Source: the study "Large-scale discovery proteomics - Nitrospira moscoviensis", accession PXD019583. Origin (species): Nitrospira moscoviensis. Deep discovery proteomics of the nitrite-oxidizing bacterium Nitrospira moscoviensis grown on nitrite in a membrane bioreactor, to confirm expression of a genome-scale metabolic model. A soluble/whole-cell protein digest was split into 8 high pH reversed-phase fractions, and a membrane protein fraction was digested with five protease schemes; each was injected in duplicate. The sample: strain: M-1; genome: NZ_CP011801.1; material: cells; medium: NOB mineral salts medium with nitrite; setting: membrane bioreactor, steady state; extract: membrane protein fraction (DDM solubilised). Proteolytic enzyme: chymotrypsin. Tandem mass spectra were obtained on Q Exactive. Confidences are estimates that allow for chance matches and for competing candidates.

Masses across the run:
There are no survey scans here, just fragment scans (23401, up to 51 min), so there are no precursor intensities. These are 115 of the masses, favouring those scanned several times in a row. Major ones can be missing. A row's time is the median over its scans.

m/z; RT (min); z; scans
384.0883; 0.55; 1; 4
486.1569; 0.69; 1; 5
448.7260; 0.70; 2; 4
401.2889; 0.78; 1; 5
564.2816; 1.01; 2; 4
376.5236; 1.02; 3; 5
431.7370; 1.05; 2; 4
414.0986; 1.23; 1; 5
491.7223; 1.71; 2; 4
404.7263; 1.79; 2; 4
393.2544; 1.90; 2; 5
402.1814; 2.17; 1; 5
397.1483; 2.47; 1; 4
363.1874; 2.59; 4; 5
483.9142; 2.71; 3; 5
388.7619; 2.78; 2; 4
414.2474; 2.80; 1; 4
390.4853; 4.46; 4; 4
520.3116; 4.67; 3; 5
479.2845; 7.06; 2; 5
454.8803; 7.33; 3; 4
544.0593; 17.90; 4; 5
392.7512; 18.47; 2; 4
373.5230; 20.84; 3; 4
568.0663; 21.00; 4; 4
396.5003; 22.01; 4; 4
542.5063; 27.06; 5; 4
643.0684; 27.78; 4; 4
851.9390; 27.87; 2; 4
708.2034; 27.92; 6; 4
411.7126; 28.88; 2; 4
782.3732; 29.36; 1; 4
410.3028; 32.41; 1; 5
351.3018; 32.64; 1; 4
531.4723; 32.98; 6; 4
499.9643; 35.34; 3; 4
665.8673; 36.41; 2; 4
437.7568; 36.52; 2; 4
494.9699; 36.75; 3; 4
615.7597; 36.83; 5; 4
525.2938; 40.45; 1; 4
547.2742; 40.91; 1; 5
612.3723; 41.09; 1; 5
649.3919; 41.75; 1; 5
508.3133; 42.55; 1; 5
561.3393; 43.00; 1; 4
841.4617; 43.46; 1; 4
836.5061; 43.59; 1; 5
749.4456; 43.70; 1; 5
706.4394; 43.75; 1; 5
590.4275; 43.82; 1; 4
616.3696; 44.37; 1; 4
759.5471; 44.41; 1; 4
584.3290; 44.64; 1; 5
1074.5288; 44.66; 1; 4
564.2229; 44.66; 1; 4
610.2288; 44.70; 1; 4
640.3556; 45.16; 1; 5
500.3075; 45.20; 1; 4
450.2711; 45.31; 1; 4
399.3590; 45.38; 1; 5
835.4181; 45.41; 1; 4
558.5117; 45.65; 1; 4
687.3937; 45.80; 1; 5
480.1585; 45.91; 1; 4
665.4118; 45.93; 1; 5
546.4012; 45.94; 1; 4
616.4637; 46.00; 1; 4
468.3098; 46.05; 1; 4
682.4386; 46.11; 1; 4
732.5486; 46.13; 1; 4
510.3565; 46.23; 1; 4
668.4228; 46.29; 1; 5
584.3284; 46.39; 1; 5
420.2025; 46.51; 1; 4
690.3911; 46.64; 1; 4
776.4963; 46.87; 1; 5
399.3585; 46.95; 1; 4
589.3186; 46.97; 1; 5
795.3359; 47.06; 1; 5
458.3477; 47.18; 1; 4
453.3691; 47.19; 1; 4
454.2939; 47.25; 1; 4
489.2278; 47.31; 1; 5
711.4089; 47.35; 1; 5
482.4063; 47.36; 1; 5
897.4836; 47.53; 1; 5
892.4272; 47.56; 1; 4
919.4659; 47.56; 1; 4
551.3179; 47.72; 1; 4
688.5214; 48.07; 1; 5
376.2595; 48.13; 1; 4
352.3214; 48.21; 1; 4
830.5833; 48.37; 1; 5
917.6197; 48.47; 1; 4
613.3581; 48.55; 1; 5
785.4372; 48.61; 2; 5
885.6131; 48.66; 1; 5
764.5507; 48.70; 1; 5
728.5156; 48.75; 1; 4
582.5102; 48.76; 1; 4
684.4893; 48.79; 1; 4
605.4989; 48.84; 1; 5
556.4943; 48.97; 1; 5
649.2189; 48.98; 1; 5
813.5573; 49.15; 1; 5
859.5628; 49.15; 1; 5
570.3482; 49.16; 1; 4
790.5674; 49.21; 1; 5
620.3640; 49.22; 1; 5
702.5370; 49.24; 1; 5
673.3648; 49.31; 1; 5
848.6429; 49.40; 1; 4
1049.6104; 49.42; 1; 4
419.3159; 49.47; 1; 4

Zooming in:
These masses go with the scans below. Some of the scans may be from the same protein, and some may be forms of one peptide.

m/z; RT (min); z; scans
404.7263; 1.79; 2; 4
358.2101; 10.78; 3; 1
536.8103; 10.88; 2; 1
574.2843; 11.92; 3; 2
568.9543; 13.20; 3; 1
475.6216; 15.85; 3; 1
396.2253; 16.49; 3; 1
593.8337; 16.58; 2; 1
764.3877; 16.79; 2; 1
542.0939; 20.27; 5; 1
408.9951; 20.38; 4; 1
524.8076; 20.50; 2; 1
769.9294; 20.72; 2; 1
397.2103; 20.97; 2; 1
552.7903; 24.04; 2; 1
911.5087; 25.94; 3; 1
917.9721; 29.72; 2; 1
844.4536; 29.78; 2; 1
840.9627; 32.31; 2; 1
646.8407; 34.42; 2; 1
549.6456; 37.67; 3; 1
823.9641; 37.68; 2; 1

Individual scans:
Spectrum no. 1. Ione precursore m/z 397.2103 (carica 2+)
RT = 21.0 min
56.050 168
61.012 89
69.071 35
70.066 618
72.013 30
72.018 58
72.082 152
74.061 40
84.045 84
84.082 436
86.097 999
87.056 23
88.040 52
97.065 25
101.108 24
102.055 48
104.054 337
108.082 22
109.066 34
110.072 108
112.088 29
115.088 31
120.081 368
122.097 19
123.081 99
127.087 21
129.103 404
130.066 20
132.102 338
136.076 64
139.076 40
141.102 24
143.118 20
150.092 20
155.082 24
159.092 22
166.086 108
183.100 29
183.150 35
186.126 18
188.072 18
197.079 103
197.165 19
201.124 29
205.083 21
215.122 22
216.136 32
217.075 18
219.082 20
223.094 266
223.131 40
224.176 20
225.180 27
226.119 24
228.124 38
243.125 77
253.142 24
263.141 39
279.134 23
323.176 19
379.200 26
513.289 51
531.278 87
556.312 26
Fragment annotation: no ion series assigned
Candidate: unidentified

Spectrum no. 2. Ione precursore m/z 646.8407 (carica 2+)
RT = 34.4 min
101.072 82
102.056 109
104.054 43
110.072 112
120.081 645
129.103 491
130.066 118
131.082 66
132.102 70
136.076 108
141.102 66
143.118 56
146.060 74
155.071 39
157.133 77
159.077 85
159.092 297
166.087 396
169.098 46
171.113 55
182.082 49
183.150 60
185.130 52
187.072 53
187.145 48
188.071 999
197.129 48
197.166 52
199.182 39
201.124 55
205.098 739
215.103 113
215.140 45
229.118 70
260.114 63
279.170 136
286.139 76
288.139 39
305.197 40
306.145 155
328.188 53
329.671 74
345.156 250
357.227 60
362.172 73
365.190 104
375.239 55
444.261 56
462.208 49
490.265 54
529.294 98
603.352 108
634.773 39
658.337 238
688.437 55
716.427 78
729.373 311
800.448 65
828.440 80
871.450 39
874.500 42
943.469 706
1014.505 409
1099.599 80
Fragment annotation: 166.087 [y1], 279.170 [y2], 529.294 [b4], 658.337 [b5], 329.671 [b5++], 729.373 [b6], 365.190 [b6++], 828.440 [b7], 943.469 [b8], 1014.505 [b9], 800.448 [a7], 286.139 [int AVD], 101.072 [immonium Q], 102.056 [immonium E], 104.054 [immonium M], 120.081 [immonium F]
Candidate: RMLQEAVDALF
Est. probability: 0.99
Protein: DNA-directed RNA polymerase subunit beta' (rpoC, A0A0K2G9J9)

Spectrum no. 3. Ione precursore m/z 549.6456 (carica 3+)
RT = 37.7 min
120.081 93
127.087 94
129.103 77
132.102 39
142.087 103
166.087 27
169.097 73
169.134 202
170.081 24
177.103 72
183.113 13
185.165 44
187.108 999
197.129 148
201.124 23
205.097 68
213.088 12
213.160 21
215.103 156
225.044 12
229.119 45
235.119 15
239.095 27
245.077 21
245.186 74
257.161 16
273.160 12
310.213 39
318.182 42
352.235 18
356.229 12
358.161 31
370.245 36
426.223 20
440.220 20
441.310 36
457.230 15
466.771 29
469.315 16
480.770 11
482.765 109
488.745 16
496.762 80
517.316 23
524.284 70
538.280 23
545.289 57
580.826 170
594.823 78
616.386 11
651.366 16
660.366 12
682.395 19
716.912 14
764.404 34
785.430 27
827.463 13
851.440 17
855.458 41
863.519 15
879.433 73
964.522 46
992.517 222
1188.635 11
Fragment annotation: 132.102 [y1], 245.186 [y2], 441.310 [y4], 863.519 [y7], 660.366 [y11++], 716.912 [y12++], 215.103 [b2], 651.366 [y11-H2O++], 187.108 [a2], 310.213 [int PVL], 358.161 [int LDE], 457.230 [int VLDE]
Candidate: DVLDEVIREHPVLL
Est. probability: 0.90
Protein: DNA-directed RNA polymerase subunit beta' (rpoC, A0A0K2G9J9)

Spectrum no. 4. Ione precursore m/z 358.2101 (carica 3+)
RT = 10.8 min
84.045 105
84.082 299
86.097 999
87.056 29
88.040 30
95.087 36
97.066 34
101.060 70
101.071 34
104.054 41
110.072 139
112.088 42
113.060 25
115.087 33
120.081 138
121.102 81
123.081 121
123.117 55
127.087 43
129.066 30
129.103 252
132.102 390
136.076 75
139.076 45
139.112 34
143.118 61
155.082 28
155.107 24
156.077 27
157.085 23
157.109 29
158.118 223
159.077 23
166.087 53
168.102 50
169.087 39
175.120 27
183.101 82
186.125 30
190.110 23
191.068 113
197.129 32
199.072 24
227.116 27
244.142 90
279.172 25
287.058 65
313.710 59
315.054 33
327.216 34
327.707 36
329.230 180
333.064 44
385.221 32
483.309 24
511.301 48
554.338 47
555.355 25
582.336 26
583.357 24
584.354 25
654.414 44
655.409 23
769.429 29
Fragment annotation: 132.102 [y1], 129.066 [b2], 327.707 [b7++], 769.429 [b8], 385.221 [b8++], 101.071 [a2], 84.082 [immonium K-NH3], 86.097 [immonium L/I], 88.040 [immonium D], 112.088 [immonium R-NH3]
Candidate: GARKGLADTAL
Est. probability: 0.70
Lower-ranked matches: other, 0.30
Protein: DNA-directed RNA polymerase subunit beta' (rpoC, A0A0K2G9J9), if the peptide is right

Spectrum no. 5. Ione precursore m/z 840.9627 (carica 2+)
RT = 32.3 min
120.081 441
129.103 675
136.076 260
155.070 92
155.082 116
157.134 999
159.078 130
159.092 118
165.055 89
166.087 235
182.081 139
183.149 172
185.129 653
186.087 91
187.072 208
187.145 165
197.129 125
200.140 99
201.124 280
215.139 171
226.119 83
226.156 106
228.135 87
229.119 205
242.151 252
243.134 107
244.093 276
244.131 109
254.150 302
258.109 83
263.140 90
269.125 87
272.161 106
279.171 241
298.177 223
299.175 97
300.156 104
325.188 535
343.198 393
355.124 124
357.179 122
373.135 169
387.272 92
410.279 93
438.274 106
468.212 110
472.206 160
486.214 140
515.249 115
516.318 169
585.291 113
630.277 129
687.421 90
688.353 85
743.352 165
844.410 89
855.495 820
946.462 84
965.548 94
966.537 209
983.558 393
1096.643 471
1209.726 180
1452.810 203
Fragment annotation: 387.272 [y3], 516.318 [y4], 855.495 [y7], 983.558 [y8], 1096.643 [y9], 1209.726 [y10], 1452.810 [y13], 229.119 [b2], 472.206 [b5], 585.291 [b6], 965.548 [y8-H2O], 966.537 [y8-NH3], 201.124 [a2], 244.093 [int EGG], 300.156 [int GEI], 357.179 [int GGEI], 373.135 [int EGGE]
Candidate: VEGGEIIQPLEERVL
Est. probability: 0.99
Protein: DNA-directed RNA polymerase subunit beta' (rpoC, A0A0K2G9J9)

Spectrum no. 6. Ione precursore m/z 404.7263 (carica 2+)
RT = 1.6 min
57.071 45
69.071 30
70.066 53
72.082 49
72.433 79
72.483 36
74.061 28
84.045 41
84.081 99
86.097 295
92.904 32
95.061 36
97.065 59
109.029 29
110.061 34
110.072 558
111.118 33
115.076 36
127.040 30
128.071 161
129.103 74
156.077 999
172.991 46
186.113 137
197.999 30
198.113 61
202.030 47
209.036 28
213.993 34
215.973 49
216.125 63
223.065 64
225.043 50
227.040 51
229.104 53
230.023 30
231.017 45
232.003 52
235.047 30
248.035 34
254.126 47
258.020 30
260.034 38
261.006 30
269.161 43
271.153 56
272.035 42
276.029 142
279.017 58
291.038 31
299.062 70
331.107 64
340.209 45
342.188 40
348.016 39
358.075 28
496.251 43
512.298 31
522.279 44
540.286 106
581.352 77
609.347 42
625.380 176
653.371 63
Fragment annotation: 156.077 [y1], 269.161 [y2], 271.153 [b2], 342.188 [b3], 540.286 [b5], 653.371 [b6], 254.126 [b2-NH3], 522.279 [b5-H2O], 625.380 [a6], 70.066 [immonium P], 74.061 [immonium T], 86.097 [immonium L/I], 110.072 [immonium H]
Candidate: NRAPTLH
Est. probability: 0.90
Protein: DNA-directed RNA polymerase subunit beta' (rpoC, A0A0K2G9J9)

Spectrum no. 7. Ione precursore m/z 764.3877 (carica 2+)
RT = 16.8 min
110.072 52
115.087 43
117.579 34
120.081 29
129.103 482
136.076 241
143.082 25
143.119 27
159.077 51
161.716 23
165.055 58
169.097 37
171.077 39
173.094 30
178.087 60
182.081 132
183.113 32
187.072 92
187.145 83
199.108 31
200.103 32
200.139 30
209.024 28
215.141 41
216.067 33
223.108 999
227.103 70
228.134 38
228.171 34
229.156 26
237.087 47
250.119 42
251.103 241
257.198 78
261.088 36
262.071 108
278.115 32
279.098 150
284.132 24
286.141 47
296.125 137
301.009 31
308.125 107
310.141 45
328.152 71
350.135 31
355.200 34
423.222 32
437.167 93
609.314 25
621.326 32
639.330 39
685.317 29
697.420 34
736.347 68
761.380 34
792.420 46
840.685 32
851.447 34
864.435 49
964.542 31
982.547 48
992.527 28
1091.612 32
Fragment annotation: 182.081 [y1], 296.125 [y2], 736.347 [y6], 864.435 [y7], 1091.612 [y9], 251.103 [b2], 308.125 [b3], 437.167 [b4], 792.420 [b7], 278.115 [y2-H2O], 279.098 [y2-NH3], 223.108 [a2], 159.077 [int GE-CO], 187.072 [int GE], 187.145 [int TI-CO], 199.108 [int PE-CO], 200.139 [int IN-CO], 215.141 [int TI], 227.103 [int PE], 228.134 [int IN], 228.171 [int VK], 257.198 [int KK], 286.141 [int GEV], 310.141 [int PET-H2O], 328.152 [int PET], 350.135 [int YGE], 355.200 [int KPE], 136.076 [immonium Y]
Candidate: SYGEVKKPETINY
Est. probability: 0.98
Protein: DNA-directed RNA polymerase subunit beta' (rpoC, A0A0K2G9J9)

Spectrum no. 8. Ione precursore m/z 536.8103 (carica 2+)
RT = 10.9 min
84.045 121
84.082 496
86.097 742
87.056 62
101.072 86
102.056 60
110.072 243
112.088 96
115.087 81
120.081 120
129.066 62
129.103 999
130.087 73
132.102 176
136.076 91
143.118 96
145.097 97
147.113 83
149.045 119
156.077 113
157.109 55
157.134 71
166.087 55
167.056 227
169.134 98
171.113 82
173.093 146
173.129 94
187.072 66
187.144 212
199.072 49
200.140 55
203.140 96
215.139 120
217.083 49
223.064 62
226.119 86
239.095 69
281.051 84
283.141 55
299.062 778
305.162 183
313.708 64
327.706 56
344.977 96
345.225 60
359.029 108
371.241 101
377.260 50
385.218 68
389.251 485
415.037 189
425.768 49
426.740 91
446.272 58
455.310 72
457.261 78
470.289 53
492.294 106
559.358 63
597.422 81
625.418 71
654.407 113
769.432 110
Fragment annotation: 132.102 [y1], 203.140 [y2], 129.066 [b2], 470.289 [b5], 654.407 [b7], 327.706 [b7++], 769.432 [b8], 385.218 [b8++], 426.740 [b9-H2O++], 101.072 [a2], 84.082 [immonium K-NH3], 86.097 [immonium L/I], 112.088 [immonium R-NH3]
Candidate: GARKGLADTAL
Est. probability: 0.80
Lower-ranked matches: other, 0.20
Protein: DNA-directed RNA polymerase subunit beta' (rpoC, A0A0K2G9J9), if the peptide is right

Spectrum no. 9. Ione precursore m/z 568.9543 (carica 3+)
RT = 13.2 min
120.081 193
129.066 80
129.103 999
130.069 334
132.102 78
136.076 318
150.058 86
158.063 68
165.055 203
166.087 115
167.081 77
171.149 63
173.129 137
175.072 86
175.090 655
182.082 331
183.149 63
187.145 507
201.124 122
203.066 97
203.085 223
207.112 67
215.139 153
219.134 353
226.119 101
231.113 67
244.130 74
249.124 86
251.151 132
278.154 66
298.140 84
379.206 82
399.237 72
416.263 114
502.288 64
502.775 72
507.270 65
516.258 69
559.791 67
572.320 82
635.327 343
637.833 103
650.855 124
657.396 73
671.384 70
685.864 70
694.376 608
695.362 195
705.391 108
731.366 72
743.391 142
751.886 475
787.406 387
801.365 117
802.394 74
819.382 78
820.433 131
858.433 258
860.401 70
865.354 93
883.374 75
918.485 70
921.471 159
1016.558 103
Fragment annotation: 132.102 [y1], 416.263 [y3], 657.396 [y5], 1016.558 [y9], 650.855 [y12++], 694.376 [y13++], 751.886 [y14++], 787.406 [y15++], 203.085 [b2], 399.237 [y3-NH3], 685.864 [y13-NH3++], 175.090 [a2]
Candidate: MADSGARGSSQQIRQL
Est. probability: 0.99
Protein: DNA-directed RNA polymerase subunit beta' (rpoC, A0A0K2G9J9)

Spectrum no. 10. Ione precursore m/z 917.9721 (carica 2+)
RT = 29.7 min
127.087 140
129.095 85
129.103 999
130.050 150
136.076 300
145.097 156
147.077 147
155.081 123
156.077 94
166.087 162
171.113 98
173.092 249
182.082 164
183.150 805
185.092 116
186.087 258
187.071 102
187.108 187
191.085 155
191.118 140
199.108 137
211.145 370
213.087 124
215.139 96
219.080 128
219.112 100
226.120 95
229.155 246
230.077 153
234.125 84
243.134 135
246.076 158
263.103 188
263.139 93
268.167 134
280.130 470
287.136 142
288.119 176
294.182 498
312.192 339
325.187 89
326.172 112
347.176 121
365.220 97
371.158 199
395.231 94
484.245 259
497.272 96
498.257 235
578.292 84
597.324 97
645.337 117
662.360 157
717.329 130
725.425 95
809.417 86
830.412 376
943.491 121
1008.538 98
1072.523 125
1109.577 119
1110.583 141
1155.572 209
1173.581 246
Fragment annotation: 166.087 [y1], 280.130 [y2], 662.360 [y6], 219.080 [b2], 347.176 [b3], 717.329 [b7], 830.412 [b8], 943.491 [b9], 1072.523 [b10], 1173.581 [b11], 263.103 [y2-NH3], 645.337 [y6-NH3], 155.081 [b2-CH4SO], 1008.538 [b10-CH4SO], 1155.572 [b11-H2O], 578.292 [b11-H2O++], 191.085 [a2], 287.136 [int TAN], 294.182 [int TPI-H2O], 312.192 [int TPI], 371.158 [int PSGE], 484.245 [int PSGEI], 497.272 [int PITAN], 597.324 [int PSGEII]
Candidate: M(+15.99)AKPSGEIIETPITANF
Est. probability: 0.99
Protein: DNA-directed RNA polymerase subunit beta' (rpoC, A0A0K2G9J9)

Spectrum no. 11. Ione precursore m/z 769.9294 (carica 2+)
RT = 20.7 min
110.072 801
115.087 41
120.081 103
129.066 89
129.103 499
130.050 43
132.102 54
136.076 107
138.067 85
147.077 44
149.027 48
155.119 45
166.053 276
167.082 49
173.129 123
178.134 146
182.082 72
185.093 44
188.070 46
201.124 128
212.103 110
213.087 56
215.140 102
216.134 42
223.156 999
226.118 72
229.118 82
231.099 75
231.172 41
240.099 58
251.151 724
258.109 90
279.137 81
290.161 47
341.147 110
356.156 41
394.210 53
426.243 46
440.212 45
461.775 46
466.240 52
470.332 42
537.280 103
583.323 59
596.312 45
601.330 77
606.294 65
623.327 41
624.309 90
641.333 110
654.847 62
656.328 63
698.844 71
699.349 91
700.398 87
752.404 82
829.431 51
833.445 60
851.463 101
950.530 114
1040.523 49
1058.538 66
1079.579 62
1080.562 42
Fragment annotation: 132.102 [y1], 231.172 [y2], 251.151 [b2], 466.240 [b5], 537.280 [b6], 624.309 [b7], 752.404 [b8], 851.463 [b9], 426.243 [b9++], 950.530 [b10], 1079.579 [b11], 654.847 [b13++], 290.161 [b3-H2O], 606.294 [b7-H2O], 223.156 [a2], 596.312 [a7], 173.129 [int TV-CO], 201.124 [int TV], 216.134 [int SK], 229.118 [int VE], 240.099 [int EQ-H2O], 258.109 [int EQ], 110.072 [immonium H]
Candidate: HIGGTASKVVEQTVL
Est. probability: 0.98
Protein: DNA-directed RNA polymerase subunit beta' (rpoC, A0A0K2G9J9)

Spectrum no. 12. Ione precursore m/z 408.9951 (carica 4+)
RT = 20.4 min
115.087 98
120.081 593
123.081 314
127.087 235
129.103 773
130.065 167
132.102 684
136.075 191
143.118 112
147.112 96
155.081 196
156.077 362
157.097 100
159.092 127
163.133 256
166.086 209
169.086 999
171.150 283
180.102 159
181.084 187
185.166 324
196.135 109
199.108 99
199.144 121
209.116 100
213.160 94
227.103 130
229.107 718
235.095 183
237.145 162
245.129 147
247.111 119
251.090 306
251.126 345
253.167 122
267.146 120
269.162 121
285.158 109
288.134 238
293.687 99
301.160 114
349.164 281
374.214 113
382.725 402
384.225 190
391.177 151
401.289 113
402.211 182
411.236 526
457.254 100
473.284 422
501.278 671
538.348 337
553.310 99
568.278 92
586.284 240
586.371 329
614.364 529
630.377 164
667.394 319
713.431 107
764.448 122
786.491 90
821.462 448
Fragment annotation: 156.077 [y1], 269.162 [y2], 538.348 [y4], 667.394 [y5], 764.448 [y6], 382.725 [y6++], 821.462 [y7], 411.236 [y7++], 301.160 [b3], 402.211 [b4], 501.278 [b5], 614.364 [b6], 713.431 [b7], 374.214 [y6-NH3++], 473.284 [a5], 586.371 [a6]
Candidate: SGRTVIVVGPELRLH
Est. probability: 0.99
Protein: DNA-directed RNA polymerase subunit beta' (rpoC, A0A0K2G9J9)

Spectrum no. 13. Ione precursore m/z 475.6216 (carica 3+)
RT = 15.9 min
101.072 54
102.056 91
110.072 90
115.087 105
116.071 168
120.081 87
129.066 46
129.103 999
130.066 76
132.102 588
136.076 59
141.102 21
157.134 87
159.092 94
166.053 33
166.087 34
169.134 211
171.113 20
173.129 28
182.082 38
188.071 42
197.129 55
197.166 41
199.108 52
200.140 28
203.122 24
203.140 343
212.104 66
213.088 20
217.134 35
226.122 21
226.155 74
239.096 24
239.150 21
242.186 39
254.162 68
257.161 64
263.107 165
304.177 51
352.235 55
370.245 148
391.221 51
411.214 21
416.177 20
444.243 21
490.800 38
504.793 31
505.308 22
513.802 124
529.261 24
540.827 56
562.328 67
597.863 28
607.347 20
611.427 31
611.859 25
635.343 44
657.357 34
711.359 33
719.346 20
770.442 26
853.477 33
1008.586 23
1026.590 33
Fragment annotation: 132.102 [y1], 203.140 [y2], 129.066 [b2], 257.161 [b3], 370.245 [b4], 611.427 [b6], 1026.590 [b10], 513.802 [b10++], 562.328 [b11++], 611.859 [b12++], 239.150 [b3-H2O], 352.235 [b4-H2O], 1008.586 [b10-H2O], 504.793 [b10-H2O++], 101.072 [a2], 416.177 [int KDGD]
Candidate: GAKIKIKDGDPVAL
Est. probability: 0.99
Protein: DNA-directed RNA polymerase subunit beta' (rpoC, A0A0K2G9J9)

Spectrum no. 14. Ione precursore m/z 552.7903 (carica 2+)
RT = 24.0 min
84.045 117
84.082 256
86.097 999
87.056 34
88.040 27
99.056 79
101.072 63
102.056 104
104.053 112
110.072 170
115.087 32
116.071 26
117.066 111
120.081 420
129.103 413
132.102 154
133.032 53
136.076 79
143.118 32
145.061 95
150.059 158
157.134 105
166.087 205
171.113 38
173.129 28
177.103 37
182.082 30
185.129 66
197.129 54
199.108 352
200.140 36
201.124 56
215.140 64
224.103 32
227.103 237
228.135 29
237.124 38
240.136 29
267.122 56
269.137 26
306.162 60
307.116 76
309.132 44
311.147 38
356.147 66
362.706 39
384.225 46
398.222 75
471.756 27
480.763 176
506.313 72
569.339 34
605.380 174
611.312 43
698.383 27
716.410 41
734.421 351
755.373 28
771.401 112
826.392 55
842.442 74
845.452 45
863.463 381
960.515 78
Fragment annotation: 166.087 [y1], 237.124 [y2], 506.313 [y4], 605.380 [y5], 734.421 [y6], 863.463 [y7], 960.515 [y8], 480.763 [y8++], 145.061 [b2], 755.373 [b7], 716.410 [y6-H2O], 845.452 [y7-H2O], 471.756 [y8-H2O++], 224.103 [b3-H2O], 117.066 [a2], 157.134 [int IA-CO], 185.129 [int IA], 199.108 [int PE-CO], 227.103 [int PE], 356.147 [int PEE], 611.312 [int PEEVR], 84.045 [immonium E-H2O], 86.097 [immonium L/I], 102.056 [immonium E], 120.081 [immonium F]
Candidate: GSPEEVRIAF
Est. probability: 0.99
Protein: DNA-directed RNA polymerase subunit beta' (rpoC, A0A0K2G9J9)

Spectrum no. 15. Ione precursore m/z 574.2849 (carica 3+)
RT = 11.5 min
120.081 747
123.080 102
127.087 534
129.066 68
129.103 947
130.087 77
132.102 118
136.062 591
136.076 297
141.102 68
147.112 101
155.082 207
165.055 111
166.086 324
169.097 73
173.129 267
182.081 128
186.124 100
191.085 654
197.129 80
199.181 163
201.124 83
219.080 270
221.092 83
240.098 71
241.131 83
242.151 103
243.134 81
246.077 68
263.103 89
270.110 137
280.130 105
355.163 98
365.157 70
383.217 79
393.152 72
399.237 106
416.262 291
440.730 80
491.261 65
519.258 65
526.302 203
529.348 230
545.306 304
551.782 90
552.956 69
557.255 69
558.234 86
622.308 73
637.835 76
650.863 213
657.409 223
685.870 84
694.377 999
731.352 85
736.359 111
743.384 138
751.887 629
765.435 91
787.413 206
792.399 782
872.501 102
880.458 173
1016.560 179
Against scan 9, this peptide measures about 15.99 Da heavier. Recurring here: scan 9's y1, y3, y5, y9, y12++, y13++, y14++ and y15++. Moved by the same mass: scan 9's b2 to 219.080.
Fragment annotation: 132.102 [y1], 416.262 [y3], 529.348 [y4], 657.409 [y5], 872.501 [y7], 1016.560 [y9], 650.863 [y12++], 694.377 [y13++], 751.887 [y14++], 787.413 [y15++], 219.080 [b2], 731.352 [b14++], 242.151 [y2-H2O], 243.134 [y2-NH3], 399.237 [y3-NH3], 685.870 [y13-NH3++], 743.384 [y14-NH3++], 155.082 [b2-CH4SO], 270.110 [b3-CH4SO], 191.085 [a2], 552.956 [precursor-CH4SO+++]
Candidate: M(+15.99)ADSGARGSSQQIRQL
Est. probability: 0.99
Protein: DNA-directed RNA polymerase subunit beta' (rpoC, A0A0K2G9J9)

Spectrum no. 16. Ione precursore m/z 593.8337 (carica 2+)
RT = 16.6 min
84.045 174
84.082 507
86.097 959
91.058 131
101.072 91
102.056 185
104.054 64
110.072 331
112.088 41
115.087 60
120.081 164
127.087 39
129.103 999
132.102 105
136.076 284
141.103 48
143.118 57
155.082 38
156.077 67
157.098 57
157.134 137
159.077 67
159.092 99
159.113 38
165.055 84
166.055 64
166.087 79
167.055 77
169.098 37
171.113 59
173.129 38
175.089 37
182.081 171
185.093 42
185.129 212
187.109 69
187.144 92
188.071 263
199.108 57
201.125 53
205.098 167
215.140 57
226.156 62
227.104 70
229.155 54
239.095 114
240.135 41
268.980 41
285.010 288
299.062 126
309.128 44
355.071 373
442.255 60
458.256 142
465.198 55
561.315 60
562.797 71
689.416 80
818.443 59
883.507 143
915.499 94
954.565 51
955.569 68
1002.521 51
Fragment annotation: 205.098 [y1], 561.315 [y4], 689.416 [y5], 818.443 [y6], 915.499 [y7], 458.256 [y7++], 1002.521 [y8], 185.129 [b2], 157.134 [a2], 84.045 [immonium E-H2O], 84.082 [immonium K-NH3], 86.097 [immonium L/I], 102.056 [immonium E], 112.088 [immonium R-NH3], 159.092 [immonium W]
Candidate: IASPEKIRSW
Est. probability: 0.95
Protein: DNA-directed RNA polymerase subunit beta' (rpoC, A0A0K2G9J9)

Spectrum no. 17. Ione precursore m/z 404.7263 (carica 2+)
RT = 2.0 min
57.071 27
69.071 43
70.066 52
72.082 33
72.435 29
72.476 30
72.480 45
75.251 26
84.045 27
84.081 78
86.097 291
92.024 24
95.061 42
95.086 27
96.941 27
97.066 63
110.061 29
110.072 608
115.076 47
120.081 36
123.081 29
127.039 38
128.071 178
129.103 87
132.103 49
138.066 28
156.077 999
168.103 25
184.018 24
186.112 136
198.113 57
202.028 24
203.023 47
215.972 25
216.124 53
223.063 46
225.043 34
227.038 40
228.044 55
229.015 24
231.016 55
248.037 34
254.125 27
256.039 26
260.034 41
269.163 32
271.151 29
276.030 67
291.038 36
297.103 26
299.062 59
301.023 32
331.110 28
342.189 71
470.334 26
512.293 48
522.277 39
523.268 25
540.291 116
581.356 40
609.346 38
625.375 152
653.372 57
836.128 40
The same precursor as scan 6 and at about the same time. The peaks in common include scan 6's b2, b3, b5, b6, y1 and y2.
Fragment annotation: 156.077 [y1], 269.163 [y2], 271.151 [b2], 342.189 [b3], 540.291 [b5], 653.372 [b6], 138.066 [y1-H2O], 254.125 [b2-NH3], 522.277 [b5-H2O], 523.268 [b5-NH3], 512.293 [a5], 625.375 [a6], 70.066 [immonium P], 86.097 [immonium L/I], 110.072 [immonium H]
Candidate: NRAPTLH
Est. probability: 0.90
Protein: DNA-directed RNA polymerase subunit beta' (rpoC, A0A0K2G9J9)

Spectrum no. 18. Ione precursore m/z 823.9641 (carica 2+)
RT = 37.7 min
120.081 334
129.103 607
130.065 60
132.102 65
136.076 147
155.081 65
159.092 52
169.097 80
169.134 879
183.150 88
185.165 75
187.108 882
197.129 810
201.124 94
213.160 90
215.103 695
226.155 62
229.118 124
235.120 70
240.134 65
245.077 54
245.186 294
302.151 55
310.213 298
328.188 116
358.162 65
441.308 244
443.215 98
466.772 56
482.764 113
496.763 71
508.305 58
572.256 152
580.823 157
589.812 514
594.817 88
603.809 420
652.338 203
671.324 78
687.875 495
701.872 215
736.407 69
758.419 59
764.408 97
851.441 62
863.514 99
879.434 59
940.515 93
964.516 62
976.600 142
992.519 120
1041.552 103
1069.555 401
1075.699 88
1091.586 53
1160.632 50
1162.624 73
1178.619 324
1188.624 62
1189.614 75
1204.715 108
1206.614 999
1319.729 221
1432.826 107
The same neutral mass as scan 3, in a different charge state and at about the same time. The peaks in common include that scan's b2, y1, y2, y4 and y7.
Fragment annotation: 132.102 [y1], 245.186 [y2], 441.308 [y4], 863.514 [y7], 976.600 [y8], 1204.715 [y10], 1319.729 [y11], 1432.826 [y12], 215.103 [b2], 328.188 [b3], 443.215 [b4], 572.256 [b5], 671.324 [b6], 940.515 [b8], 1069.555 [b9], 1206.614 [b10], 603.809 [b10++], 652.338 [b11++], 701.872 [b12++], 758.419 [b13++], 187.108 [a2], 1178.619 [a10], 169.134 [int PV-CO], 185.165 [int VL-CO], 197.129 [int PV], 201.124 [int LD-CO], 213.160 [int VL], 229.118 [int LD], 235.120 [int HP], 245.077 [int DE], 310.213 [int PVL], 358.162 [int LDE]
Candidate: DVLDEVIREHPVLL
Est. probability: 0.99
Protein: DNA-directed RNA polymerase subunit beta' (rpoC, A0A0K2G9J9)

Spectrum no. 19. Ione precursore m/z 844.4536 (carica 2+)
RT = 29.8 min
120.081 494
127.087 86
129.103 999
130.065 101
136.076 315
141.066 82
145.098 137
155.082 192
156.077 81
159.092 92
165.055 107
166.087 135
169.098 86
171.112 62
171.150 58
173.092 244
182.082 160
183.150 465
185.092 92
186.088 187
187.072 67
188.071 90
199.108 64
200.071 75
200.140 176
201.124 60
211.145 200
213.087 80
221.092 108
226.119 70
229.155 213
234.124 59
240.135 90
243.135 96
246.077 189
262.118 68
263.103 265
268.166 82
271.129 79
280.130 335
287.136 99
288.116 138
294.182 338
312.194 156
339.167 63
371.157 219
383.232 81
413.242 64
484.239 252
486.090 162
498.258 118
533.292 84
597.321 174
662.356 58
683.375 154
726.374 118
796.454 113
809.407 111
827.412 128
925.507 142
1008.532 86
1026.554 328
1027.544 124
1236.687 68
Relative to scan 10, the neutral mass is about 147.04 Da lighter. Shared peaks include that scan's y1, y2 and y6. Shifted by that mass: that scan's b3 to 200.140 (b2 here), b8 to 683.375 (b7 here), b9 to 796.454 (b8 here), b10 to 925.507 (b9 here), b11 to 1026.554 (b10 here).
Fragment annotation: 166.087 [y1], 280.130 [y2], 662.356 [y6], 200.140 [b2], 683.375 [b7], 796.454 [b8], 925.507 [b9], 1026.554 [b10], 1236.687 [b12], 262.118 [y2-H2O], 263.103 [y2-NH3], 1008.532 [b10-H2O], 287.136 [int TAN], 294.182 [int TPI-H2O], 312.194 [int TPI], 371.157 [int PSGE], 383.232 [int PITA], 413.242 [int GEII], 484.239 [int PSGEI], 120.081 [immonium F]
Candidate: AKPSGEIIETPITANF
Est. probability: 0.99
Protein: DNA-directed RNA polymerase subunit beta' (rpoC, A0A0K2G9J9)

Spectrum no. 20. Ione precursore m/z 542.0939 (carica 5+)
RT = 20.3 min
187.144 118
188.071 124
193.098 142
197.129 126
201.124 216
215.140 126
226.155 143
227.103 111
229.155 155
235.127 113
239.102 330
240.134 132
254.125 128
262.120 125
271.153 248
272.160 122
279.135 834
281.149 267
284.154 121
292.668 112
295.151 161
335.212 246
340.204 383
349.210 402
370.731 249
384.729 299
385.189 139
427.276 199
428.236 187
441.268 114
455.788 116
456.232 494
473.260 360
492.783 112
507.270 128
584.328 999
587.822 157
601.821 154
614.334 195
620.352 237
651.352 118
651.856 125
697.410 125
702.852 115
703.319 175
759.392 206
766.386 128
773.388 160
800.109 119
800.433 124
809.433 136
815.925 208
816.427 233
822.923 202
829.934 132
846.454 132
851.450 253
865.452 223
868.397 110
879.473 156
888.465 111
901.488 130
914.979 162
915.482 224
Fragment annotation: 281.149 [y2], 271.153 [b2], 385.189 [b3], 193.098 [b3++], 456.232 [b4], 584.328 [b5], 292.668 [b5++], 697.410 [b6], 349.210 [b6++], 384.729 [b7++], 441.268 [b8++], 809.433 [b21+++], 879.473 [y7-H2O], 254.125 [b2-NH3], 284.154 [b5-NH3++], 340.204 [b6-H2O++], 428.236 [a4]
Candidate: NRNAKIAIIDDSGREREKYPVVY
Est. probability: 0.90
Protein: DNA-directed RNA polymerase subunit beta' (rpoC, A0A0K2G9J9)

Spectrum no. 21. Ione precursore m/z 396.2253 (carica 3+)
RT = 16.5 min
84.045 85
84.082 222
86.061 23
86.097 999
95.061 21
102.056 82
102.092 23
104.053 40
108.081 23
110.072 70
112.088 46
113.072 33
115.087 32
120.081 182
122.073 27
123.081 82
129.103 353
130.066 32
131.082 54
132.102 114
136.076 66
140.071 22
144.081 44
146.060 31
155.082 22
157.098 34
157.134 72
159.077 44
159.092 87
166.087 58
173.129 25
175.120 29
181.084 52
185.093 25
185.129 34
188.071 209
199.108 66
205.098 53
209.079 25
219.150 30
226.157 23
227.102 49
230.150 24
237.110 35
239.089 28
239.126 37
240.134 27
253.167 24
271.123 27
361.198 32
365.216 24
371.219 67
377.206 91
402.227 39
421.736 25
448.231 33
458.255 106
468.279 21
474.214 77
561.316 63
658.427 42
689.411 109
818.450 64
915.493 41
Same neutral mass as scan 16, at another charge and at about the same time. Shared peaks include scan 16's b2, y1, y4, y5, y6 and y7++.
Fragment annotation: 205.098 [y1], 448.231 [y3], 561.316 [y4], 689.411 [y5], 818.450 [y6], 458.255 [y7++], 185.129 [b2], 157.134 [a2], 468.279 [int PEKI], 84.045 [immonium E-H2O], 84.082 [immonium K-NH3], 86.097 [immonium L/I], 102.056 [immonium E], 112.088 [immonium R-NH3], 159.092 [immonium W]
Candidate: IASPEKIRSW
Est. probability: 0.99
Protein: DNA-directed RNA polymerase subunit beta' (rpoC, A0A0K2G9J9)

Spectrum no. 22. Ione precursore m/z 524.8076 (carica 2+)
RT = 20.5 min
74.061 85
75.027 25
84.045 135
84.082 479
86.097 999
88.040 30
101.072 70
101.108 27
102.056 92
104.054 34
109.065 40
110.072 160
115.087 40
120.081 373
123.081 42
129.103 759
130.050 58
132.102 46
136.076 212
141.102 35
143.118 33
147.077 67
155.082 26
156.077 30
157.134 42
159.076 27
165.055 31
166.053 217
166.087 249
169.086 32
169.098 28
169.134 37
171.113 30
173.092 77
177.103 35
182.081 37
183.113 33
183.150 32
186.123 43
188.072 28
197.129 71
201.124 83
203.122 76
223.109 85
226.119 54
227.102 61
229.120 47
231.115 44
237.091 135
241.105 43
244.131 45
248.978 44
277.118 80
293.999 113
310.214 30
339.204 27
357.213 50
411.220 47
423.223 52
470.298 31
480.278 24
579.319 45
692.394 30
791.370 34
Fragment annotation: 166.087 [y1], 223.109 [y2], 579.319 [y5], 692.394 [y6], 229.120 [b2], 357.213 [b3], 470.298 [b4], 339.204 [b3-H2O], 201.124 [a2], 84.082 [immonium K-NH3], 86.097 [immonium L/I], 88.040 [immonium D], 101.108 [immonium K], 120.081 [immonium F]
Candidate: LDKIKDIGF
Est. probability: 0.98
Protein: DNA-directed RNA polymerase subunit beta' (rpoC, A0A0K2G9J9)

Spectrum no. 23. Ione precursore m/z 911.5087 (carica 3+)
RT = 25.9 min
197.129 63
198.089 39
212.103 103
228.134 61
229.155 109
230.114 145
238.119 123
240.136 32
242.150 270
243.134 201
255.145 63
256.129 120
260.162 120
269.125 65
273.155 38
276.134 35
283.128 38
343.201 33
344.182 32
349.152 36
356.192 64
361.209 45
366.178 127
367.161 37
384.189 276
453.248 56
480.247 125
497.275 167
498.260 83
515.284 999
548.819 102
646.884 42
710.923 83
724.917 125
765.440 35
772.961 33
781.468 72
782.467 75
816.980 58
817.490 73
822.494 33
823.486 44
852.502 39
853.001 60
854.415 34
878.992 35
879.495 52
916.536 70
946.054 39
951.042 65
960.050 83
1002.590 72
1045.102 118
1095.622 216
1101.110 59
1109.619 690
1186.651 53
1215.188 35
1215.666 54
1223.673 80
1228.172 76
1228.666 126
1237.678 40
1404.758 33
Fragment annotation: 260.162 [y2], 361.209 [y3], 515.284 [y5], 782.467 [b7], 548.819 [b10++], 646.884 [b12++], 724.917 [b14++], 781.468 [b15++], 816.980 [b16++], 852.502 [b17++], 916.536 [b18++], 960.050 [b19++], 1045.102 [b21++], 1109.619 [b22++], 1186.651 [b24++], 242.150 [y2-H2O], 243.134 [y2-NH3], 343.201 [y3-H2O], 344.182 [y3-NH3], 497.275 [y5-H2O], 498.260 [y5-NH3], 1215.666 [y24-H2O++], 765.440 [b7-NH3], 772.961 [b15-NH3++], 951.042 [b19-H2O++], 1101.110 [b22-NH3++], 1228.172 [b25-H2O++], 1228.666 [b25-NH3++], 197.129 [int PV], 212.103 [int TQ-H2O], 230.114 [int TQ], 238.119 [int PGT-H2O], 256.129 [int PGT], 384.189 [int PGTQ], 853.001 [b17++ iso1]
Candidate: ARGRLVEKGEPVGVIAAQSIGEPGTQL
Est. probability: 0.99
Protein: DNA-directed RNA polymerase subunit beta' (rpoC, A0A0K2G9J9)

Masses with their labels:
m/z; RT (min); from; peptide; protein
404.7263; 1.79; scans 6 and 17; NRAPTLH; rpoC
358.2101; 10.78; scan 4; GARKGLADTAL (uncertain); rpoC, if the peptide is right
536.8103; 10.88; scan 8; GARKGLADTAL (uncertain); rpoC, if the peptide is right
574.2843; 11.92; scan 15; M(+15.99)ADSGARGSSQQIRQL; rpoC
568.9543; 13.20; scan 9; MADSGARGSSQQIRQL; rpoC
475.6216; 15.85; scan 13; GAKIKIKDGDPVAL; rpoC
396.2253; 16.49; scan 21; IASPEKIRSW; rpoC
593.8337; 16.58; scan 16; IASPEKIRSW; rpoC
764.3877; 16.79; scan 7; SYGEVKKPETINY; rpoC
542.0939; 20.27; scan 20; NRNAKIAIIDDSGREREKYPVVY; rpoC
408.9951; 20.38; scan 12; SGRTVIVVGPELRLH; rpoC
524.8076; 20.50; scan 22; LDKIKDIGF; rpoC
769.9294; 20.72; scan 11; HIGGTASKVVEQTVL; rpoC
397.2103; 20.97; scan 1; no label; -
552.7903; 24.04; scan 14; GSPEEVRIAF; rpoC
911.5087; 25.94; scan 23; ARGRLVEKGEPVGVIAAQSIGEPGTQL; rpoC
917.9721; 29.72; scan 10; M(+15.99)AKPSGEIIETPITANF; rpoC
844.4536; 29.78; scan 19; AKPSGEIIETPITANF; rpoC
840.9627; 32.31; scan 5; VEGGEIIQPLEERVL; rpoC
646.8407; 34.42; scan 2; RMLQEAVDALF; rpoC
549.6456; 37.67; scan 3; DVLDEVIREHPVLL; rpoC
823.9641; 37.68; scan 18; DVLDEVIREHPVLL; rpoC

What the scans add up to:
- Scans 2, 3, 5, 6, 7, 9, 10, 11, 12, 13, 14, 15, 16, 17, 18, 19, 20, 21, 22 and 23: 16 peptides of DNA-directed RNA polymerase subunit beta' (rpoC, A0A0K2G9J9). These scans cover residues 24-46, 298-308, 351-365, 411-431, 529-538, 609-617, 707-722, 729-745, 808-822, 886-912, 918-932 and 971-1007 of its 1395 residues. Scans 4 and 8 may belong here too.